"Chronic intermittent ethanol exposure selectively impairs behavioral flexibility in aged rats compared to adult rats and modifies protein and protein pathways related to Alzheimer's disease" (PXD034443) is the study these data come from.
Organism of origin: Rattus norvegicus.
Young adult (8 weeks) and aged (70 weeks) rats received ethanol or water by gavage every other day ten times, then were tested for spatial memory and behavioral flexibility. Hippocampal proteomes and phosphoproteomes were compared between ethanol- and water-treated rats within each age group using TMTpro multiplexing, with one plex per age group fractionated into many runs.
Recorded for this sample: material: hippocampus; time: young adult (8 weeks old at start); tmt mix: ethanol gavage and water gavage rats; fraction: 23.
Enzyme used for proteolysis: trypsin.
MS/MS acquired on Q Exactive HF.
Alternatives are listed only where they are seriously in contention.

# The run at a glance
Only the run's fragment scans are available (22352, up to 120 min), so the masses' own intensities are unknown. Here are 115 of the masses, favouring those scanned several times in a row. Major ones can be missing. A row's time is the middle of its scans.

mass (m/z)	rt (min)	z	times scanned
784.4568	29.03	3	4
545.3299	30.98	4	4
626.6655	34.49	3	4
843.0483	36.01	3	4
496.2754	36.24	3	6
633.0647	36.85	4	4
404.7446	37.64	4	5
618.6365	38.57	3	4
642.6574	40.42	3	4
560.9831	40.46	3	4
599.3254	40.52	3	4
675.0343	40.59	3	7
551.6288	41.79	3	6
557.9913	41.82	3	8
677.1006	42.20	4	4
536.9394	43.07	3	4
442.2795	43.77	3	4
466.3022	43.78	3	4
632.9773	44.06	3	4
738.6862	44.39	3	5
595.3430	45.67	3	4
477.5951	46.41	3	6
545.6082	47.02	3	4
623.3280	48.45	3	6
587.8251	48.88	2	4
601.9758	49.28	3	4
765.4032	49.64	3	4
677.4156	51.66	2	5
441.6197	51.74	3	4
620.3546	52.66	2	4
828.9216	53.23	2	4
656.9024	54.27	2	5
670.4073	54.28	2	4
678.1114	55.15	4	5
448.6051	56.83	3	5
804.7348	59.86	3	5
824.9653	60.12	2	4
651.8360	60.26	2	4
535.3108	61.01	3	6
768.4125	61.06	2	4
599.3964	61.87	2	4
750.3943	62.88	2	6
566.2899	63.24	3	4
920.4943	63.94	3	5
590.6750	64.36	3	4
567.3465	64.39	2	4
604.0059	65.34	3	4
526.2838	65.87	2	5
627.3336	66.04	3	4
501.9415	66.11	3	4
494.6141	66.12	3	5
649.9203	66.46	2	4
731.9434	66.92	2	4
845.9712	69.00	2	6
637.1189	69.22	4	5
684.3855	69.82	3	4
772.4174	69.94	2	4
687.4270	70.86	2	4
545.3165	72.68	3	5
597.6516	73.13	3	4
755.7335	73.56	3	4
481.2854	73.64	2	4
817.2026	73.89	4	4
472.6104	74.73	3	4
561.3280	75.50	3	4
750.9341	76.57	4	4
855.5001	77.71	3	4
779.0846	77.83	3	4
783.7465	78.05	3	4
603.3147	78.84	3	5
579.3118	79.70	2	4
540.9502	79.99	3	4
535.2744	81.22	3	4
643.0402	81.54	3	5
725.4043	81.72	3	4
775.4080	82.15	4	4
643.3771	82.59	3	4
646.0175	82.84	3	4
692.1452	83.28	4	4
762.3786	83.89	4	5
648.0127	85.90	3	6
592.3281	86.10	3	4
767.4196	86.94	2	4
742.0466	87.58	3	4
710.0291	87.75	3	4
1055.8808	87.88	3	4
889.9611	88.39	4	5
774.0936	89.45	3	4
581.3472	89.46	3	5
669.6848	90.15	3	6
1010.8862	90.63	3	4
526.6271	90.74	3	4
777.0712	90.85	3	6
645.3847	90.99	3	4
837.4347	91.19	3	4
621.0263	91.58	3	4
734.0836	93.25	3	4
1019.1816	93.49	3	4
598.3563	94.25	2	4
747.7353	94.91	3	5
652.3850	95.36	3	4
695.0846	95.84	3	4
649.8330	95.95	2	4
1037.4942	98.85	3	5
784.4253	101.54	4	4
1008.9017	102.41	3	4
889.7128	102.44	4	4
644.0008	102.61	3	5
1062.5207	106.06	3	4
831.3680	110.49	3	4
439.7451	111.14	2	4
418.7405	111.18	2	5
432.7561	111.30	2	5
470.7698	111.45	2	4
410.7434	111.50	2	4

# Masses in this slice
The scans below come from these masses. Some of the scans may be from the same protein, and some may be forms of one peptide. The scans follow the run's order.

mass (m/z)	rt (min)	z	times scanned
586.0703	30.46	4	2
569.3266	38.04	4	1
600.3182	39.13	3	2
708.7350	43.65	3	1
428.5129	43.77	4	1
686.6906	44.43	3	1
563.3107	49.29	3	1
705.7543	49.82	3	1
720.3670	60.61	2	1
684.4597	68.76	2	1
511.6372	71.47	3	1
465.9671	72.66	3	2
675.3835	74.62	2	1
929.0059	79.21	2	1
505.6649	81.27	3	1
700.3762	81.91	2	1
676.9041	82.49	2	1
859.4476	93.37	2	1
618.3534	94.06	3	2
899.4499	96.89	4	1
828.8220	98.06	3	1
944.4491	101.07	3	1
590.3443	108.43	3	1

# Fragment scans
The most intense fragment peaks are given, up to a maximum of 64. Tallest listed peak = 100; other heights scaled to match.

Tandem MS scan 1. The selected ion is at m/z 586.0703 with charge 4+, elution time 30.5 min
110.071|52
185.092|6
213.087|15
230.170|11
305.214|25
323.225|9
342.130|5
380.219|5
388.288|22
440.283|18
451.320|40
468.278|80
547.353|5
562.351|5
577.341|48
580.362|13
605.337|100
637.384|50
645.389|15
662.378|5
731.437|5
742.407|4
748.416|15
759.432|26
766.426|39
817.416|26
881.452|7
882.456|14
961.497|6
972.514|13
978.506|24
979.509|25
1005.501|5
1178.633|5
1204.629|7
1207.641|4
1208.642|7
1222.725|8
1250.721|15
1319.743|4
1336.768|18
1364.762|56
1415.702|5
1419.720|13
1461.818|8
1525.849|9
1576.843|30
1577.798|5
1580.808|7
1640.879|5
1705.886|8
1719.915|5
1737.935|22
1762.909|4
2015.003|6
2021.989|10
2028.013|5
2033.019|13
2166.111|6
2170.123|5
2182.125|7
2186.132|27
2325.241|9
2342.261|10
Matched peaks:
mz,ion
451.320,y(1) +K[TMTpro]
580.362,y(2) +E
637.384,y(3) +G
766.426,y(4) +E
881.452,y(5) +D
978.506,y(6) +P
468.278,b(1) +[TMTpro]-Y
605.337,b(2) +H
817.416,b(4) +PD
562.351,y(2)-H2O
748.416,y(4)-H2O
1719.915,y(10)-NH3
440.283,a(1)
577.341,a(2)
185.092,int. PD-CO
213.087,int. PD
342.130,int. PDE
547.353,int. K[TMTpro]N
645.389,int. PDK[TMTpro]
662.378,int. DK[TMTpro]N
759.432,int. PDK[TMTpro]N
110.071,H immonium
305.214,intact tag
979.509,y(6) isotope
Candidate: [TMTpro]-YHPDK[TMTpro]NPDEGEK[TMTpro] [0.99]

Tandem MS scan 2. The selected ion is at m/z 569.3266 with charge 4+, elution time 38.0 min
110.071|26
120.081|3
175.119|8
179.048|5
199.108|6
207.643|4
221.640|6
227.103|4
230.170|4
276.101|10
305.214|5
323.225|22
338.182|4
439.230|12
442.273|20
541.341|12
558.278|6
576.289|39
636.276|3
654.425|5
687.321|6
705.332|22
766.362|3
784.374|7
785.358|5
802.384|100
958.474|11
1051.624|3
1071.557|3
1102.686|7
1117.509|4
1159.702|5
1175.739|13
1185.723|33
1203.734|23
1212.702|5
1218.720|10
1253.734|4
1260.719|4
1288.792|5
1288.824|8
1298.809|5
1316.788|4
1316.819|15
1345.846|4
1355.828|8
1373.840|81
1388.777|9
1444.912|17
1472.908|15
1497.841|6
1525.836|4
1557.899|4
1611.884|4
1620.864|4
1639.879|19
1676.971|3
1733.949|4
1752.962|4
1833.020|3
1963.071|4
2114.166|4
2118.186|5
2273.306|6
Matched peaks:
mz,ion
175.119,y(1) +R
1620.864,y(13)
1733.949,y(14) +L
1833.020,y(15) +V
442.273,b(1) +[TMTpro]-H
221.640,b(1)^2
541.341,b(2) +V
654.425,b(3) +L
1639.879,b(11)
110.071,H immonium
305.214,intact tag
Candidate: [TMTpro]-HVLEARQDLC[Carbamidomethyl]LHPLIR [0.30]

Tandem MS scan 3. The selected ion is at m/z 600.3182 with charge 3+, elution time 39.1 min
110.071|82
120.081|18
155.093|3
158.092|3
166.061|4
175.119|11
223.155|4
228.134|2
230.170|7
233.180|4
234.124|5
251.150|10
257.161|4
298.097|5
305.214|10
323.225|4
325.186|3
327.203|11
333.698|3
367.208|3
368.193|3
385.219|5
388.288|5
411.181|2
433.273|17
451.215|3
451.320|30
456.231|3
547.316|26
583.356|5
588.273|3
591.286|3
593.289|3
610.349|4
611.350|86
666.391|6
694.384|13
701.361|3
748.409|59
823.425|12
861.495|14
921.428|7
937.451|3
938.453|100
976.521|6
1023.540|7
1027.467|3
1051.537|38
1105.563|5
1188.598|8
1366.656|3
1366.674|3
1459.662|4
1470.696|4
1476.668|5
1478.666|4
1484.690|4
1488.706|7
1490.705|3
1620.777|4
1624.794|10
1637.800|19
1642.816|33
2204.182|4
Matched peaks:
mz,ion
451.320,y(1) +K[TMTpro]
611.350,y(2) +C[Carbamidomethyl]
748.409,y(3) +H
861.495,y(4) +L
976.521,y(5) +D
1105.563,y(6) +E
1366.674,y(8) +NF
456.231,y(8)^3
433.273,b(1) +[TMTpro]-Q
547.316,b(2) +N
694.384,b(3) +F
823.425,b(4) +E
938.453,b(5) +D
1051.537,b(6) +L
1188.598,b(7) +H
921.428,b(5)-NH3
666.391,a(3)
1023.540,a(6)
223.155,int. LH-CO
251.150,int. LH
298.097,int. HC[Carbamidomethyl]
411.181,int. LHC[Carbamidomethyl]
110.071,H immonium
120.081,F immonium
305.214,intact tag
Candidate: [TMTpro]-QNFEDLHC[Carbamidomethyl]K[TMTpro] [0.99]

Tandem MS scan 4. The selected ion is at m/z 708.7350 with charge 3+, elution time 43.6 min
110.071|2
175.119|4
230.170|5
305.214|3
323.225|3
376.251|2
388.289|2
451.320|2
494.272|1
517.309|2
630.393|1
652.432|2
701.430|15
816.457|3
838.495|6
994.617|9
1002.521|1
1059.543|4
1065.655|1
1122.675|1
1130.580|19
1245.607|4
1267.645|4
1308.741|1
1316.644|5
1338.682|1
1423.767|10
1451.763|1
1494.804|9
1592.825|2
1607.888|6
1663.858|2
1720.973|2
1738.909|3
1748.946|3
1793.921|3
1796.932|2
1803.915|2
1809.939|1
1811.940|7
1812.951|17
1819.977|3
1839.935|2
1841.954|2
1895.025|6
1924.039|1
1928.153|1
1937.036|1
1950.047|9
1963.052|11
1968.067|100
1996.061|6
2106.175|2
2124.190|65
Matched peaks:
mz,ion
175.119,y(1) +R
517.309,y(4) +LQT
630.393,y(5) +I
701.430,y(6) +A
816.457,y(7) +D
1002.521,y(9) +GE
1059.543,y(10) +G
1130.580,y(11) +A
1245.607,y(12) +D
1316.644,y(13) +A
1748.946,y(14) +K[TMTpro]
376.251,b(1) +[TMTpro]-A
994.617,b(4) +K[TMTpro]AD
1065.655,b(5) +A
1122.675,b(6) +G
1308.741,b(8) +GE
1423.767,b(9) +D
1494.804,b(10) +A
1607.888,b(11) +I
1720.973,b(12) +L
2124.190,precursor
305.214,intact tag
Candidate: [TMTpro]-AK[TMTpro]ADAGGEDAILQTR [0.99]

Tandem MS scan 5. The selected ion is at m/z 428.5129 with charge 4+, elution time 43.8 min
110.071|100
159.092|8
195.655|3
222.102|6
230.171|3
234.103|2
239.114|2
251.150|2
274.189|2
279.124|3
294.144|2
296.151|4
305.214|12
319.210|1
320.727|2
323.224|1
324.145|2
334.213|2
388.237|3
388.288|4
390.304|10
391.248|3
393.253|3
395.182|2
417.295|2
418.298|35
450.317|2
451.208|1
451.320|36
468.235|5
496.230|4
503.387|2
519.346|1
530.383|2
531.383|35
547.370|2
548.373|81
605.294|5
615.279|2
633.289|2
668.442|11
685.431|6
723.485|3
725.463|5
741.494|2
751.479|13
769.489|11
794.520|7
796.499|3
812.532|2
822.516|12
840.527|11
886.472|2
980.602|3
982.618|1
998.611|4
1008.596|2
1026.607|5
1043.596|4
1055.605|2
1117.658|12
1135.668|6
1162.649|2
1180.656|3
Matched peaks:
mz,ion
451.320,y(1) +K[TMTpro]
548.373,y(2) +P
685.431,y(3) +H
1043.596,y(6) +TAW
1180.656,y(7) +H
418.298,b(1) +[TMTpro]-I
531.383,b(2) +L
668.442,b(3) +H
769.489,b(4) +T
840.527,b(5) +A
1026.607,b(6) +W
1162.649,y(7)-H2O
751.479,b(4)-H2O
822.516,b(5)-H2O
1008.596,b(6)-H2O
390.304,a(1)
503.387,a(2)
741.494,a(4)
812.532,a(5)
998.611,a(6)
239.114,int. HT
251.150,int. LH
296.151,int. WH-CO
324.145,int. WH
395.182,int. AWH
496.230,int. HTAW
110.071,H immonium
159.092,W immonium
305.214,intact tag
Candidate: [TMTpro]-ILHTAWHPK[TMTpro] [0.99]

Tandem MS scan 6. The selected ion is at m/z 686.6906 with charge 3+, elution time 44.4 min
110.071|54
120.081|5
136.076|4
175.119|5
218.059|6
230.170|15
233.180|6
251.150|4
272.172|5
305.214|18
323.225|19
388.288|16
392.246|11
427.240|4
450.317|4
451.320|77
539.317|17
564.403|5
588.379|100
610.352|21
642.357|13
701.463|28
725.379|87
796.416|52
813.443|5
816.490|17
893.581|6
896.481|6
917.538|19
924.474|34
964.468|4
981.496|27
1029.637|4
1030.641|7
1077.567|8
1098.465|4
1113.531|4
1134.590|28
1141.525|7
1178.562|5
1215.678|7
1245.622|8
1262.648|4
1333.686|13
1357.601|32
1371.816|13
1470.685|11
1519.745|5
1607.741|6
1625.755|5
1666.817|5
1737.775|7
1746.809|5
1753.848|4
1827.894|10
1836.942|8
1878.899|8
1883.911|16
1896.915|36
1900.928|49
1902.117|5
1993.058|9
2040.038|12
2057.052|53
Matched peaks:
mz,ion
451.320,y(1) +K[TMTpro]
588.379,y(2) +H
701.463,y(3) +L
816.490,y(4) +D
917.538,y(5) +T
1077.567,y(6) +C[Carbamidomethyl]
1134.590,y(7) +G
1262.648,y(8) +Q
1333.686,y(9) +A
1519.745,y(11) +AD
1666.817,y(12) +F
392.246,b(1) +[TMTpro]-S
539.317,b(2) +F
610.352,b(3) +A
725.379,b(4) +D
796.416,b(5) +A
924.474,b(6) +Q
981.496,b(7) +G
1141.525,b(8) +C[Carbamidomethyl]
1357.601,b(10) +TD
1470.685,b(11) +L
1607.741,b(12) +H
1245.622,y(8)-NH3
964.468,b(7)-NH3
896.481,a(6)
1113.531,a(8)
218.059,int. GC[Carbamidomethyl]
251.150,int. LH
110.071,H immonium
120.081,F immonium
305.214,intact tag
Candidate: [TMTpro]-SFADAQGC[Carbamidomethyl]TDLHK[TMTpro] [0.99]

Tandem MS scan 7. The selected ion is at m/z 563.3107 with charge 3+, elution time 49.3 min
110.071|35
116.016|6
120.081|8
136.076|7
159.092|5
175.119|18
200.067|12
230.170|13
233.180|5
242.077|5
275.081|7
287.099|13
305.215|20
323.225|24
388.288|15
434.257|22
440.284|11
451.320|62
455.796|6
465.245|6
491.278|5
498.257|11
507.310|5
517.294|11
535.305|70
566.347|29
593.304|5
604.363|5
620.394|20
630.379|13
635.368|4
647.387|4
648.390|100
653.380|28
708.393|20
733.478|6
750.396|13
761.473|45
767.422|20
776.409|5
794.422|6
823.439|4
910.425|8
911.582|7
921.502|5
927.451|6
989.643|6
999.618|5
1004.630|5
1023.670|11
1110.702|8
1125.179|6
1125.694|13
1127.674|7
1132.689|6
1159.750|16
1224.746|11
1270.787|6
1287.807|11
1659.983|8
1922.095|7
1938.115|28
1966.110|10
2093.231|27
Matched peaks:
mz,ion
451.320,y(1) +K[TMTpro]
566.347,y(2) +D
653.380,y(3) +S
767.422,y(4) +N
927.451,y(5) +C[Carbamidomethyl]
434.257,b(1) +[TMTpro]-E
535.305,b(2) +T
648.390,b(3) +I
761.473,b(4) +L
921.502,b(5) +C[Carbamidomethyl]
635.368,y(3)-H2O
750.396,y(4)-NH3
910.425,y(5)-NH3
517.294,b(2)-H2O
630.379,b(3)-H2O
507.310,a(2)
620.394,a(3)
733.478,a(4)
275.081,int. C[Carbamidomethyl]N
305.215,intact tag
Candidate: [TMTpro]-ETILC[Carbamidomethyl]NSDK[TMTpro] [0.99]

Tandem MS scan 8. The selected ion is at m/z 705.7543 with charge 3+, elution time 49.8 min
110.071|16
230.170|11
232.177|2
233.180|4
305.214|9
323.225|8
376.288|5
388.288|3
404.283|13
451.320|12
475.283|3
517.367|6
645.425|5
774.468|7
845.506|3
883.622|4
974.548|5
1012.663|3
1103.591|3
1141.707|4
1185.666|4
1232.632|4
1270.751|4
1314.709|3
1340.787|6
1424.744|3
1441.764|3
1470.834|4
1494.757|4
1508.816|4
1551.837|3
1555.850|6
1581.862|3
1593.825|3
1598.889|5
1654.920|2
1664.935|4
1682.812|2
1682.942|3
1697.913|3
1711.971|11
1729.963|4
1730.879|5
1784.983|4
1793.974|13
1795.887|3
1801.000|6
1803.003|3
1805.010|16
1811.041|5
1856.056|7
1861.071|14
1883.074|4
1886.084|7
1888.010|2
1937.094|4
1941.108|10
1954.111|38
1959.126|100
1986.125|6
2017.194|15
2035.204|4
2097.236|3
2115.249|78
Matched peaks:
mz,ion
451.320,y(1) +K[TMTpro]
883.622,y(2) +K[TMTpro]
1012.663,y(3) +E
1141.707,y(4) +E
1270.751,y(5) +E
1470.834,y(7) +EA
1598.889,y(8) +Q
1711.971,y(9) +L
404.283,b(1) +[TMTpro]-V
517.367,b(2) +L
645.425,b(3) +Q
774.468,b(4) +E
845.506,b(5) +A
974.548,b(6) +E
1103.591,b(7) +E
1232.632,b(8) +E
1664.935,b(9) +K[TMTpro]
1581.862,y(8)-NH3
376.288,a(1)
2115.249,precursor
305.214,intact tag
Candidate: [TMTpro]-VLQEAEEEK[TMTpro]K[TMTpro] [0.99]

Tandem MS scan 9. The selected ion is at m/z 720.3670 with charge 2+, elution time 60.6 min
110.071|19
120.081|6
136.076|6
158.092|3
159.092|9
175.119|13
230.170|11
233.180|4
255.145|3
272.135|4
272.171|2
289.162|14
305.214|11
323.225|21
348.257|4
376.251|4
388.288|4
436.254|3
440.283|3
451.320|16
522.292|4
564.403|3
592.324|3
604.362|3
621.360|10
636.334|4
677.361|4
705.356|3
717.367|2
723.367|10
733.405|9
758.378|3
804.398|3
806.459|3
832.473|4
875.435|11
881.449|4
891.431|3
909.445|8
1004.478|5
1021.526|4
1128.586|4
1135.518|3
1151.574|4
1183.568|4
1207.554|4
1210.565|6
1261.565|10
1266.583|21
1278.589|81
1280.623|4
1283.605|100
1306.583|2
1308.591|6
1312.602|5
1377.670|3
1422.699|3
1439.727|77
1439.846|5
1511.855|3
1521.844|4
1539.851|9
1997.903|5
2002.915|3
Matched peaks:
mz,ion
175.119,y(1) +R
289.162,y(2) +N
717.367,y(5) +WLE
804.398,y(6) +S
875.435,y(7) +A
1004.478,y(8) +E
436.254,b(1) +[TMTpro]-M
636.334,b(3) +EA
723.367,b(4) +S
909.445,b(5) +W
1151.574,b(7) +LE
158.092,y(1)-NH3
272.135,y(2)-NH3
705.356,b(4)-H2O
891.431,b(5)-H2O
881.449,a(5)
1439.727,precursor
159.092,W immonium
305.214,intact tag
Candidate: [TMTpro]-MEASWLENR [0.99]

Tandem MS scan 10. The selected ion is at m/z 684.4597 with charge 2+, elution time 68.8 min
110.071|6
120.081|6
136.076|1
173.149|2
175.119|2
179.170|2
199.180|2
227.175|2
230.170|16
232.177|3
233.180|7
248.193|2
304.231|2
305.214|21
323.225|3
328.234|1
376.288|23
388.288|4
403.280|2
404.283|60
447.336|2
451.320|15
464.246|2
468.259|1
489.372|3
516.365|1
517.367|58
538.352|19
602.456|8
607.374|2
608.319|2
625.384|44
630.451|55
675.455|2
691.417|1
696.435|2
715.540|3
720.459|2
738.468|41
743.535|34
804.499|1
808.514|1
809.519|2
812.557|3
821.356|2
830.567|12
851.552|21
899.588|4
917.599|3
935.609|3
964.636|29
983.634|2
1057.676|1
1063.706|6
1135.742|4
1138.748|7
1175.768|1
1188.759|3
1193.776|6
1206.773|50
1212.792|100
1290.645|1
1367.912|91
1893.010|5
Matched peaks:
mz,ion
451.320,y(1) +K[TMTpro]
538.352,y(2) +S
625.384,y(3) +S
738.468,y(4) +I
851.552,y(5) +I
964.636,y(6) +L
404.283,b(1) +[TMTpro]-V
517.367,b(2) +L
630.451,b(3) +I
743.535,b(4) +I
830.567,b(5) +S
917.599,b(6) +S
607.374,y(3)-H2O
720.459,y(4)-H2O
812.557,b(5)-H2O
899.588,b(6)-H2O
376.288,a(1)
489.372,a(2)
602.456,a(3)
715.540,a(4)
675.455,precursor-H2O^2
1367.912,precursor
199.180,int. LI-CO
227.175,int. LI
305.214,intact tag
Candidate: [TMTpro]-VLIISSK[TMTpro] [0.50]; or [TMTpro]-VLLLSSK[TMTpro] [0.50]
The I/L forms fit the peaks equally well.

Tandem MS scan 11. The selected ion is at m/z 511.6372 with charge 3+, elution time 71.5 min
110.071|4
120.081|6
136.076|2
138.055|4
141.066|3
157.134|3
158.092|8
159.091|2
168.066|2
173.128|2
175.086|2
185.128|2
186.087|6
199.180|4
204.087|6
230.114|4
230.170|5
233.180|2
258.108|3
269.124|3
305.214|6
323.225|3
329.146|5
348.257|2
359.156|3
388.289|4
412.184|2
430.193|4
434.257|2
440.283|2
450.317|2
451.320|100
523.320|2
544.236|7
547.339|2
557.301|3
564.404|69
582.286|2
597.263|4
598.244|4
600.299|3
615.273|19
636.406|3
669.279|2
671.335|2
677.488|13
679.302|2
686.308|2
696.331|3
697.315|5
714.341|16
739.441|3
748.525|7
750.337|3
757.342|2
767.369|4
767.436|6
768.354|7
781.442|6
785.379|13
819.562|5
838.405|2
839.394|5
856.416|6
Matched peaks:
mz,ion
451.320,y(1) +K[TMTpro]
564.404,y(2) +L
677.488,y(3) +L
748.525,y(4) +A
819.562,y(5) +A
186.087,b(2) +NA
544.236,b(5) +TQE
615.273,b(6) +A
714.341,b(7) +V
785.379,b(8) +A
856.416,b(9) +A
269.124,b(3)-H2O
597.263,b(6)-H2O
598.244,b(6)-NH3
696.331,b(7)-H2O
697.315,b(7)-NH3
767.369,b(8)-H2O
768.354,b(8)-NH3
838.405,b(9)-H2O
839.394,b(9)-NH3
158.092,a(2)
157.134,int. AL-CO
185.128,int. AL
230.114,int. TQ
258.108,int. QE
329.146,int. QEA
359.156,int. TQE
430.193,int. ATQE
305.214,intact tag
Candidate: NATQEAVAALLK[TMTpro] [0.99]

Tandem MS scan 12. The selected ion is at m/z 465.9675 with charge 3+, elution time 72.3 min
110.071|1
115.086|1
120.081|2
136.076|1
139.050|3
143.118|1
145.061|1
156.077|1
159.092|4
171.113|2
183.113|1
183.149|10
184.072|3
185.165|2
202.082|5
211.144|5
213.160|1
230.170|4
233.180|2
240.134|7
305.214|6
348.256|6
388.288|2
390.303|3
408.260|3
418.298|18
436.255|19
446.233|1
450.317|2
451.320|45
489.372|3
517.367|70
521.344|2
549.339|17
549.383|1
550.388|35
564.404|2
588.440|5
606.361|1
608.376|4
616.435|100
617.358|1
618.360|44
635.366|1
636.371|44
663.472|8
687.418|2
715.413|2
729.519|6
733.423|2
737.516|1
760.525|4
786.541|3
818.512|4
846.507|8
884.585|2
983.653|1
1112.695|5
Matched peaks:
mz,ion
451.320,y(1) +K[TMTpro]
550.388,y(2) +V
663.472,y(3) +L
760.525,y(4) +P
436.255,b(1) +[TMTpro]-M
549.339,b(2) +L
636.371,b(3) +S
733.423,b(4) +P
846.507,b(5) +L
618.360,b(3)-H2O
715.413,b(4)-H2O
408.260,a(1)
521.344,a(2)
608.376,a(3)
818.512,a(5)
183.149,int. PL-CO
185.165,int. LV-CO
211.144,int. PL
213.160,int. LV
305.214,intact tag
Candidate: [TMTpro]-MLSPLVK[TMTpro] [0.99]

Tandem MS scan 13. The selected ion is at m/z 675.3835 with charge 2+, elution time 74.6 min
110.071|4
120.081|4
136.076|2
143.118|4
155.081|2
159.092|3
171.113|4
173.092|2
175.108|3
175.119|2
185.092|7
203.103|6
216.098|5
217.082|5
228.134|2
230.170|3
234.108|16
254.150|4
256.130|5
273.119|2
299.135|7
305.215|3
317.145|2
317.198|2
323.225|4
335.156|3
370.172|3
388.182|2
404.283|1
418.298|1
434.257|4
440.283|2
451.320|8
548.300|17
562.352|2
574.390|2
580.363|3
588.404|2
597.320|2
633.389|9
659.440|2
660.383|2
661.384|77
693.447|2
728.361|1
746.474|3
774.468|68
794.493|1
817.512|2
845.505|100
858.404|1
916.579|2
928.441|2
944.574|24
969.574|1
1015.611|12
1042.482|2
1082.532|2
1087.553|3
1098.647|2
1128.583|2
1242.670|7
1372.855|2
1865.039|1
Matched peaks:
mz,ion
234.108,y(2) +TN
335.156,y(3) +T
434.257,b(1) +[TMTpro]-E
548.300,b(2) +N
661.384,b(3) +I
774.468,b(4) +I
845.505,b(5) +A
944.574,b(6) +V
1015.611,b(7) +A
216.098,y(2)-H2O
217.082,y(2)-NH3
317.145,y(3)-H2O
388.182,y(4)-H2O
1098.647,b(8)-H2O
633.389,a(3)
746.474,a(4)
817.512,a(5)
916.579,a(6)
143.118,int. AV-CO
155.081,int. AT-H2O
171.113,int. AV
173.092,int. AT
175.108,int. TT-CO
185.092,int. TT-H2O
203.103,int. TT
228.134,int. NI
305.215,intact tag
Candidate: [TMTpro]-ENIIAVATTN [0.99]

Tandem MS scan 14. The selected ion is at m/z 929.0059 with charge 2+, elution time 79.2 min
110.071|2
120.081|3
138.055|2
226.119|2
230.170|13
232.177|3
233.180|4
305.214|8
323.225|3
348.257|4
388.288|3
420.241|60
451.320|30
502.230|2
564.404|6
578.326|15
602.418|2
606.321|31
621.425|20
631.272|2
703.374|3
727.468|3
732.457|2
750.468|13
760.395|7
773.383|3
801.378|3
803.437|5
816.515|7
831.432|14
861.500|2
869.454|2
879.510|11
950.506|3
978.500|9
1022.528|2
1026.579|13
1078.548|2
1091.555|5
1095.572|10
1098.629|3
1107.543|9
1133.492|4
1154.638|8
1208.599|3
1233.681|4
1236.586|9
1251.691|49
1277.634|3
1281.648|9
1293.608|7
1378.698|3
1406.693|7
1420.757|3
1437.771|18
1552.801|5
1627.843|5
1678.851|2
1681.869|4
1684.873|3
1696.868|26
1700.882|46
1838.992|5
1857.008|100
Matched peaks:
mz,ion
451.320,y(1) +K[TMTpro]
564.404,y(2) +L
621.425,y(3) +G
750.468,y(4) +E
879.510,y(5) +E
1026.579,y(6) +F
1154.638,y(8) +GA
1251.691,y(9) +P
1437.771,y(10) +W
420.241,b(1) +[TMTpro]-D
606.321,b(2) +W
703.374,b(3) +P
760.395,b(4) +G
831.432,b(5) +A
978.500,b(6) +F
1107.543,b(7) +E
1236.586,b(8) +E
1293.608,b(9) +G
1406.693,b(10) +L
732.457,y(4)-H2O
861.500,y(5)-H2O
1233.681,y(9)-H2O
578.326,a(2)
803.437,a(5)
950.506,a(6)
1208.599,a(8)
1378.698,a(10)
1857.008,precursor
226.119,int. PGA
502.230,int. PGAFE
631.272,int. PGAFEE
120.081,F immonium
305.214,intact tag
Candidate: [TMTpro]-DWPGAFEEGLK[TMTpro] [0.99]

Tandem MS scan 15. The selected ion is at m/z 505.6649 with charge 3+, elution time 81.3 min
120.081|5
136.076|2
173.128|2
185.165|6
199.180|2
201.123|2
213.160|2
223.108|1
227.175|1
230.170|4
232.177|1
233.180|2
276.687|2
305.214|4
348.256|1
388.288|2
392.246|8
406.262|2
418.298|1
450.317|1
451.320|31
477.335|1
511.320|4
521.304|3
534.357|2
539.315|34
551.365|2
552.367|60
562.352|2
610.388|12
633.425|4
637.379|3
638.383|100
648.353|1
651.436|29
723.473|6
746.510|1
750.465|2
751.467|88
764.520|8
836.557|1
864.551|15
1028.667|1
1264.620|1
Matched peaks:
mz,ion
451.320,y(1) +K[TMTpro]
552.367,y(2) +T
276.687,y(2)^2
651.436,y(3) +V
764.520,y(4) +I
392.246,b(1) +[TMTpro]-S
539.315,b(2) +F
638.383,b(3) +V
751.467,b(4) +I
864.551,b(5) +I
534.357,y(2)-H2O
633.425,y(3)-H2O
746.510,y(4)-H2O
521.304,b(2)-H2O
511.320,a(2)
610.388,a(3)
723.473,a(4)
836.557,a(5)
173.128,int. VT-CO
185.165,int. VI-CO
199.180,int. II-CO
201.123,int. VT
213.160,int. VI
227.175,int. II
120.081,F immonium
305.214,intact tag
Candidate: [TMTpro]-SFVIIVTK[TMTpro] [0.99]

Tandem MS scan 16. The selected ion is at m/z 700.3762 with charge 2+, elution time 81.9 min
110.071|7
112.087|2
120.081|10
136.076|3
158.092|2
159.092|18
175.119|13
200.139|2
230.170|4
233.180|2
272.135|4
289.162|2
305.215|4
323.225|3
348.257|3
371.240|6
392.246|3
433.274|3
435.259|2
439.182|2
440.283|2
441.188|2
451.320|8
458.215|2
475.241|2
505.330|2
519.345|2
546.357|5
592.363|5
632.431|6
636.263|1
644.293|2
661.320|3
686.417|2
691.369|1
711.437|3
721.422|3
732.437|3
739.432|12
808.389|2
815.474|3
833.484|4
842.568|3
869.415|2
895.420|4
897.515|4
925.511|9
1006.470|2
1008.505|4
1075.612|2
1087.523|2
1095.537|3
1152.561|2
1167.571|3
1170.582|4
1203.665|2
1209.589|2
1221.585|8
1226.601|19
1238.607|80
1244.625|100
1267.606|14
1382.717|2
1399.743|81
Matched peaks:
mz,ion
175.119,y(1) +R
289.162,y(2) +N
475.241,y(3) +W
661.320,y(4) +W
808.389,y(5) +F
895.420,y(6) +S
1008.505,y(7) +L
392.246,b(1) +[TMTpro]-S
505.330,b(2) +L
592.363,b(3) +S
739.432,b(4) +F
925.511,b(5) +W
158.092,y(1)-NH3
272.135,y(2)-NH3
458.215,y(3)-NH3
644.293,y(4)-NH3
721.422,b(4)-H2O
711.437,a(4)
897.515,a(5)
691.369,precursor-H2O^2
1399.743,precursor
112.087,R-NH3 immonium
120.081,F immonium
159.092,W immonium
305.215,intact tag
Candidate: [TMTpro]-SLSFWWNR [0.99]

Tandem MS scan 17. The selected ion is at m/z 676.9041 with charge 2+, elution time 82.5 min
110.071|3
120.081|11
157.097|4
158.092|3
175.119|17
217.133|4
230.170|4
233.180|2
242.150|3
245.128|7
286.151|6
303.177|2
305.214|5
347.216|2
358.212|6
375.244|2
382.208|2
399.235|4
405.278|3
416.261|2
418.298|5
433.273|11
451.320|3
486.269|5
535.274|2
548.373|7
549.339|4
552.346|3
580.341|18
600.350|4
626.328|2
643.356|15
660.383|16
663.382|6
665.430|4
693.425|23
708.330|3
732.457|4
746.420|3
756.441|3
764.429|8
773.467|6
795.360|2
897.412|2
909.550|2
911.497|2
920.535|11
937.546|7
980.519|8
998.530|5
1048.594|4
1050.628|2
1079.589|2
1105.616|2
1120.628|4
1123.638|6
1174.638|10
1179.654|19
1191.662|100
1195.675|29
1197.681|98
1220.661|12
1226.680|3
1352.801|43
Matched peaks:
mz,ion
175.119,y(1) +R
303.177,y(2) +Q
416.261,y(3) +L
660.383,y(5) +PF
773.467,y(6) +L
920.535,y(7) +F
433.273,b(1) +[TMTpro]-Q
580.341,b(2) +F
693.425,b(3) +L
937.546,b(5) +PF
1050.628,b(6) +L
158.092,y(1)-NH3
286.151,y(2)-NH3
399.235,y(3)-NH3
643.356,y(5)-NH3
756.441,y(6)-NH3
405.278,a(1)
552.346,a(2)
665.430,a(3)
909.550,a(5)
1352.801,precursor
358.212,int. FLP
486.269,int. PFLQ
120.081,F immonium
305.214,intact tag
Candidate: [TMTpro]-QFLPFLQR [0.99]

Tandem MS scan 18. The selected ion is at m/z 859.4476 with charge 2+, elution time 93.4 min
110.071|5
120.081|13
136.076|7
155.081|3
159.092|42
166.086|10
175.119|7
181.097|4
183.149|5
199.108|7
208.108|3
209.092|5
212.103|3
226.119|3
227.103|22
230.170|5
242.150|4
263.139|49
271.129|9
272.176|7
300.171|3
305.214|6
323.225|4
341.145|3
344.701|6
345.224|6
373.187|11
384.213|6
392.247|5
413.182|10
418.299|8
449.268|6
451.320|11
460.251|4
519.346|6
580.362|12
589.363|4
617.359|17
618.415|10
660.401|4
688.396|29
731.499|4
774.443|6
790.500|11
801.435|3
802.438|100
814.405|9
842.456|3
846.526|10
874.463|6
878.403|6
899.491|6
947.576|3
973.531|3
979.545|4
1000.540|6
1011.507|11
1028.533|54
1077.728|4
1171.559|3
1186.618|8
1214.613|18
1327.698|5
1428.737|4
Matched peaks:
mz,ion
166.086,y(1) +F
263.139,y(2) +P
392.247,b(1) +[TMTpro]-S
449.268,b(2) +G
617.359,b(4) +PA
688.396,b(5) +A
802.438,b(6) +N
899.491,b(7) +P
1028.533,b(8) +E
1214.613,b(9) +W
1327.698,b(10) +I
373.187,y(3)-H2O
1011.507,b(8)-NH3
589.363,a(4)
660.401,a(5)
774.443,a(6)
1000.540,a(8)
1186.618,a(9)
155.081,int. GP
199.108,int. PE-CO
209.092,int. PE-H2O
212.103,int. NP
226.119,int. QP
227.103,int. PE
242.150,int. IQ
272.176,int. WI-CO
300.171,int. WI
341.145,int. NPE
413.182,int. PEW
120.081,F immonium
159.092,W immonium
305.214,intact tag
Candidate: [TMTpro]-SGPAANPEWIQPF [0.99]

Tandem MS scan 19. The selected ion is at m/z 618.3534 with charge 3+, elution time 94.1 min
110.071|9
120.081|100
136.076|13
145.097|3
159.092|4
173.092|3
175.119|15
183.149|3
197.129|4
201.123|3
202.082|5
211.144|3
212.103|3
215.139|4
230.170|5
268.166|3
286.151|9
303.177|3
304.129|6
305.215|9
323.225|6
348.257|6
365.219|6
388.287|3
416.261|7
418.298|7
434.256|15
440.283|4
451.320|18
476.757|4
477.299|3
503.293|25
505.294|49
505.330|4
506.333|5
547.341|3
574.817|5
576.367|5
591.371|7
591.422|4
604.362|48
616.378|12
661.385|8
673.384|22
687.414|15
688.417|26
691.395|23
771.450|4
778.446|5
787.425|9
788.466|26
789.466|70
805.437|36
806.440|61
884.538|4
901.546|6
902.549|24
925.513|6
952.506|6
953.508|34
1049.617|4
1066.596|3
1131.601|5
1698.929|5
Matched peaks:
mz,ion
175.119,y(1) +R
303.177,y(2) +Q
416.261,y(3) +L
503.293,y(4) +S
616.378,y(5) +L
687.414,y(6) +A
788.466,y(7) +T
901.546,y(8) +L
434.256,b(1) +[TMTpro]-E
505.294,b(2) +A
604.362,b(3) +V
691.395,b(4) +S
805.437,b(5) +N
952.506,b(6) +F
286.151,y(2)-NH3
673.384,b(4)-H2O
787.425,b(5)-H2O
477.299,a(2)
576.367,a(3)
145.097,int. TA-CO
173.092,int. TA
197.129,int. LT-H2O
201.123,int. LS
202.082,int. SN
215.139,int. LT
120.081,F immonium
305.215,intact tag
Candidate: [TMTpro]-EAVSNFLTALSLQR [0.99]

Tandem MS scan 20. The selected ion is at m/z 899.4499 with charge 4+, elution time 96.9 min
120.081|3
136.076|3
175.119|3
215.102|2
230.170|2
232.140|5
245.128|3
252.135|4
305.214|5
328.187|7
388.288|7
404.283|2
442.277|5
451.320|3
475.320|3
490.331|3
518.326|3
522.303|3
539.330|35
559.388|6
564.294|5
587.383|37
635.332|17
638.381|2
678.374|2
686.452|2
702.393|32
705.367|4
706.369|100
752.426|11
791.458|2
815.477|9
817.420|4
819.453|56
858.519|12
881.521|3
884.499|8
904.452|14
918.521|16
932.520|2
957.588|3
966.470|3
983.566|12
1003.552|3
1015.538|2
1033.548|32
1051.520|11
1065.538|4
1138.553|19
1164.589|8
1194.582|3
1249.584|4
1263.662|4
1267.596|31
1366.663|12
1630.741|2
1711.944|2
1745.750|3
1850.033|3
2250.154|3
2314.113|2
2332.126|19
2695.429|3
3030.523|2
Matched peaks:
mz,ion
175.119,y(1) +R
232.140,y(2) +G
442.277,y(4) +PL
539.330,y(5) +P
702.393,y(6) +Y
817.420,y(7) +D
904.452,y(8) +S
1051.520,y(9) +F
1138.553,y(10) +S
1267.596,y(11) +E
1366.663,y(12) +V
1745.750,y(15) +PMC[Trioxidation]
2332.126,y(18) +PGK[TMTpro]
564.294,b(3) +[TMTpro]-SGD
635.332,b(4) +A
706.369,b(5) +A
819.453,b(6) +I
918.521,b(7) +V
1033.548,b(8) +D
1164.589,b(9) +M
1263.662,b(10) +V
1850.033,b(13) +PGK[TMTpro]
522.303,y(5)-NH3
1249.584,y(11)-H2O
2314.113,y(18)-H2O
1015.538,b(8)-H2O
678.374,a(5)
791.458,a(6)
215.102,int. VD
328.187,int. IVD
490.331,int. GK[TMTpro]
587.383,int. PGK[TMTpro]
686.452,int. VPGK[TMTpro]
815.477,int. PGK[TMTpro]PM
966.470,int. PGK[TMTpro]PMC[Trioxidation]
120.081,F immonium
136.076,Y immonium
305.214,intact tag
Candidate: [TMTpro]-SGDAAIVDMVPGK[TMTpro]PMC[Trioxidation]VESFSDYPPLGR [0.85]

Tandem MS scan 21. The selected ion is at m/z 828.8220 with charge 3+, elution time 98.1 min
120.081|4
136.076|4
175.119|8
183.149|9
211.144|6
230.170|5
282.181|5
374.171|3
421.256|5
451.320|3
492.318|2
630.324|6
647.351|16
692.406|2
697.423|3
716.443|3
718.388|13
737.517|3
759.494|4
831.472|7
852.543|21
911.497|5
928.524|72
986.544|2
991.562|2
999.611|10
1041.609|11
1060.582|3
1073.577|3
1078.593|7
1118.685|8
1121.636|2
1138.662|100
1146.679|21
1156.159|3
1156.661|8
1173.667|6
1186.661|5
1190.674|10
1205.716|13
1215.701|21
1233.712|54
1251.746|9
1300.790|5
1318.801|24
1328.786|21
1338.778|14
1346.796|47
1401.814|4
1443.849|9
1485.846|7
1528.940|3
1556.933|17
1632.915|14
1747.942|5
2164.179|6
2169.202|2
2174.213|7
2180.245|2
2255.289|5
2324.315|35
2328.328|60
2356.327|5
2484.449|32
Matched peaks:
mz,ion
175.119,y(1) +R
421.256,y(3) +FV
647.351,y(5) +PE
718.388,y(6) +A
831.472,y(7) +L
928.524,y(8) +P
1041.609,y(9) +L
1138.662,y(10) +P
1251.746,y(11) +L
1338.778,y(12) +S
1485.846,y(13) +F
1632.915,y(14) +F
1747.942,y(15) +D
737.517,b(1) +[TMTpro]-K[TMTpro]
852.543,b(2) +D
999.611,b(3) +F
1146.679,b(4) +F
1233.712,b(5) +S
1346.796,b(6) +L
1443.849,b(7) +P
1556.933,b(8) +L
630.324,y(5)-NH3
911.497,y(8)-NH3
1121.636,y(10)-NH3
1215.701,b(5)-H2O
1328.786,b(6)-H2O
1118.685,a(4)
1205.716,a(5)
1318.801,a(6)
1528.940,a(8)
2484.449,precursor
183.149,int. LP-CO
211.144,int. LP
282.181,int. PLA
374.171,int. PEF
492.318,int. PLPLA
120.081,F immonium
Candidate: [TMTpro]-K[TMTpro]DFFSLPLPLAPEFVR [0.99]

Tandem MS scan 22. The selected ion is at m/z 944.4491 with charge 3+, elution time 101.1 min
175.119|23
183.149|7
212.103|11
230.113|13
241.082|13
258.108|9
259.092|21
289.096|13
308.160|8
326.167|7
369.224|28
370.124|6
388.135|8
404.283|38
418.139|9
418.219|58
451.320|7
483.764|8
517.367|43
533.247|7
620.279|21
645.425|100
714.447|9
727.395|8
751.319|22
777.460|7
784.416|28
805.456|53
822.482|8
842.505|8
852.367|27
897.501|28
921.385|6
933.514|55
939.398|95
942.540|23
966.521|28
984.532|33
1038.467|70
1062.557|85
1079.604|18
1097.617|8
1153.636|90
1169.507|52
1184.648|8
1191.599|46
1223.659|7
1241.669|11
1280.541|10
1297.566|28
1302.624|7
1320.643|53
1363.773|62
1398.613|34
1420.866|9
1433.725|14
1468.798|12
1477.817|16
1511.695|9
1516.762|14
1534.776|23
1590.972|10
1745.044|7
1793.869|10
Matched peaks:
mz,ion
175.119,y(1) +R
418.219,y(3) +GW
533.247,y(4) +D
620.279,y(5) +S
751.319,y(6) +M
852.367,y(7) +T
939.398,y(8) +S
1038.467,y(9) +V
1169.507,y(10) +M
1297.566,y(11) +Q
1398.613,y(12) +T
1511.695,y(13) +L
404.283,b(1) +[TMTpro]-V
517.367,b(2) +L
645.425,b(3) +Q
805.456,b(4) +C[Carbamidomethyl]
933.514,b(5) +Q
1062.557,b(6) +E
1191.599,b(7) +E
1320.643,b(8) +E
1433.725,b(9) +L
1534.776,b(10) +T
1793.869,b(12) +QM
921.385,y(8)-H2O
1280.541,y(11)-NH3
1302.624,b(8)-H2O
1516.762,b(10)-H2O
777.460,a(4)
212.103,int. TQ-H2O
230.113,int. TQ
241.082,int. EE-H2O
258.108,int. QE
259.092,int. EE
289.096,int. QC[Carbamidomethyl]
370.124,int. EEE-H2O
388.135,int. EEE
418.139,int. C[Carbamidomethyl]QE
Candidate: [TMTpro]-VLQC[Carbamidomethyl]QEEELTQMVSTMSDGWR [0.99]
Likely interfering peptide: [TMTpro]-FSTSGLSISGLNPLPNPSYLLPPR (3+), giving y(3) 369.224, b(4) 727.395, b(5) 784.416, b(6) 897.501, y(8) 942.540, b(7) 984.532, b(8) 1097.617, y(10) 1153.636, b(9) 1184.648, b(10) 1241.669, y(12) 1363.773, b(12) 1468.798, y(13) 1477.817

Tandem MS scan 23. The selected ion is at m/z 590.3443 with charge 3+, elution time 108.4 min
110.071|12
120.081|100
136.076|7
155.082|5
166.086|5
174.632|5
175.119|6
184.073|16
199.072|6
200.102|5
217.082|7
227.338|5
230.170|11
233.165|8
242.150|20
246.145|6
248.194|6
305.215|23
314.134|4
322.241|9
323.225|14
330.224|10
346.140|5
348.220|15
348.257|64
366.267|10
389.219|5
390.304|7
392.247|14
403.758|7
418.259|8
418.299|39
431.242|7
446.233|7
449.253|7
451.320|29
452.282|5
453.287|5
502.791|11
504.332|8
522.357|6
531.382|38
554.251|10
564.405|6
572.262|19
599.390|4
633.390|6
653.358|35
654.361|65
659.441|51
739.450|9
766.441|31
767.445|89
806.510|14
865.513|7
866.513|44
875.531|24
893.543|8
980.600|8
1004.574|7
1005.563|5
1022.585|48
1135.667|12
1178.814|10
Matched peaks:
mz,ion
246.145,y(2) +LN
418.299,b(1) +[TMTpro]-L
531.382,b(2) +I
659.441,b(3) +Q
806.510,b(4) +F
893.543,b(5) +S
1022.585,b(6) +E
1135.667,b(7) +I
875.531,b(5)-H2O
1004.574,b(6)-H2O
1005.563,b(6)-NH3
390.304,a(1)
389.219,int. IQF
120.081,F immonium
305.215,intact tag
Candidate: [TMTpro]-LIQFSEILQFLN [0.99]

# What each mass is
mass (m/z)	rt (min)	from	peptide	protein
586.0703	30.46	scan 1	[TMTpro]-YHPDK[TMTpro]NPDEGEK[TMTpro]	Dnaja4
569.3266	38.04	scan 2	[TMTpro]-HVLEARQDLC[Carbamidomethyl]LHPLIR (only a guess)	Fcsk, if the peptide is right
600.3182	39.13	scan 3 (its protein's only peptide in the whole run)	[TMTpro]-QNFEDLHC[Carbamidomethyl]K[TMTpro]	Rabgap1 (rests on one peptide)
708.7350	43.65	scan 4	[TMTpro]-AK[TMTpro]ADAGGEDAILQTR	Atg3
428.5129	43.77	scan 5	[TMTpro]-ILHTAWHPK[TMTpro]	Ppp2r2a
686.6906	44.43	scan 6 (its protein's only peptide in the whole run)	[TMTpro]-SFADAQGC[Carbamidomethyl]TDLHK[TMTpro]	Klhl5 (rests on one peptide)
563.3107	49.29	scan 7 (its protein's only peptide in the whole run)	[TMTpro]-ETILC[Carbamidomethyl]NSDK[TMTpro]	Clstn2 (rests on one peptide)
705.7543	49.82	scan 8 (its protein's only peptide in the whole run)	[TMTpro]-VLQEAEEEK[TMTpro]K[TMTpro]	Olfml1 (rests on one peptide)
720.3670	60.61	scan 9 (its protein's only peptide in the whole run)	[TMTpro]-MEASWLENR	Cyp4x1 (rests on one peptide)
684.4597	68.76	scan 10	[TMTpro]-VLIISSK[TMTpro] (I or L uncertain)	Dnaja4
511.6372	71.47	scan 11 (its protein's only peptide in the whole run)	NATQEAVAALLK[TMTpro]	Mpdz (rests on one peptide)
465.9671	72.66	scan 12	[TMTpro]-MLSPLVK[TMTpro]	Ppcs
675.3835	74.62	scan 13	[TMTpro]-ENIIAVATTN	Ppp2r2a
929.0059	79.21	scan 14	[TMTpro]-DWPGAFEEGLK[TMTpro]	Pex5l
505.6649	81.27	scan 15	[TMTpro]-SFVIIVTK[TMTpro]	Ppcs
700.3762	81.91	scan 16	[TMTpro]-SLSFWWNR	Brinp2
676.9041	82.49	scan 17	[TMTpro]-QFLPFLQR	Snd1
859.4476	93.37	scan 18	[TMTpro]-SGPAANPEWIQPF	Fcsk
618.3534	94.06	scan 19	[TMTpro]-EAVSNFLTALSLQR	Pex5l
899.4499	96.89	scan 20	[TMTpro]-SGDAAIVDMVPGK[TMTpro]PMC[Trioxidation]VESFSDYPPLGR	Eef1a1
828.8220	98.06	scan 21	[TMTpro]-K[TMTpro]DFFSLPLPLAPEFVR	Brinp2
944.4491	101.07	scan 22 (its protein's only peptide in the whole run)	[TMTpro]-VLQC[Carbamidomethyl]QEEELTQMVSTMSDGWR	Kctd17 (rests on one peptide)
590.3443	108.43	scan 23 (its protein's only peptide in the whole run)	[TMTpro]-LIQFSEILQFLN	Kcnma1 (rests on one peptide)

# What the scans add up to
- Scans 1 and 10: 2 peptides of DnaJ (Hsp40) homolog, subfamily A, member 4 (Dnaja4, Q4QR73). These scans cover residues 191-202 and 443-449 of its 555 residues.
- Scans 5 and 13: 2 peptides of Serine/threonine-protein phosphatase 2A 55 kDa regulatory subunit B alpha isoform (Ppp2r2a, P36876). These scans cover residues 419-437 of its 447 residues.
- Scans 12 and 15: 2 peptides of Phosphopantothenate--cysteine ligase (Ppcs, D4A6X7). These scans cover residues 213-219 and 265-272 of its 311 residues.
- Scans 14 and 19: 2 peptides of PEX5-related protein (Pex5l, Q925N3). These scans cover residues 301-311 and 536-549 of its 602 residues.
- Scans 16 and 21: 2 peptides of BMP/retinoic acid-inducible neural-specific protein 2 (Brinp2, Q8K1M8). These scans cover residues 105-120 and 413-420 of its 783 residues.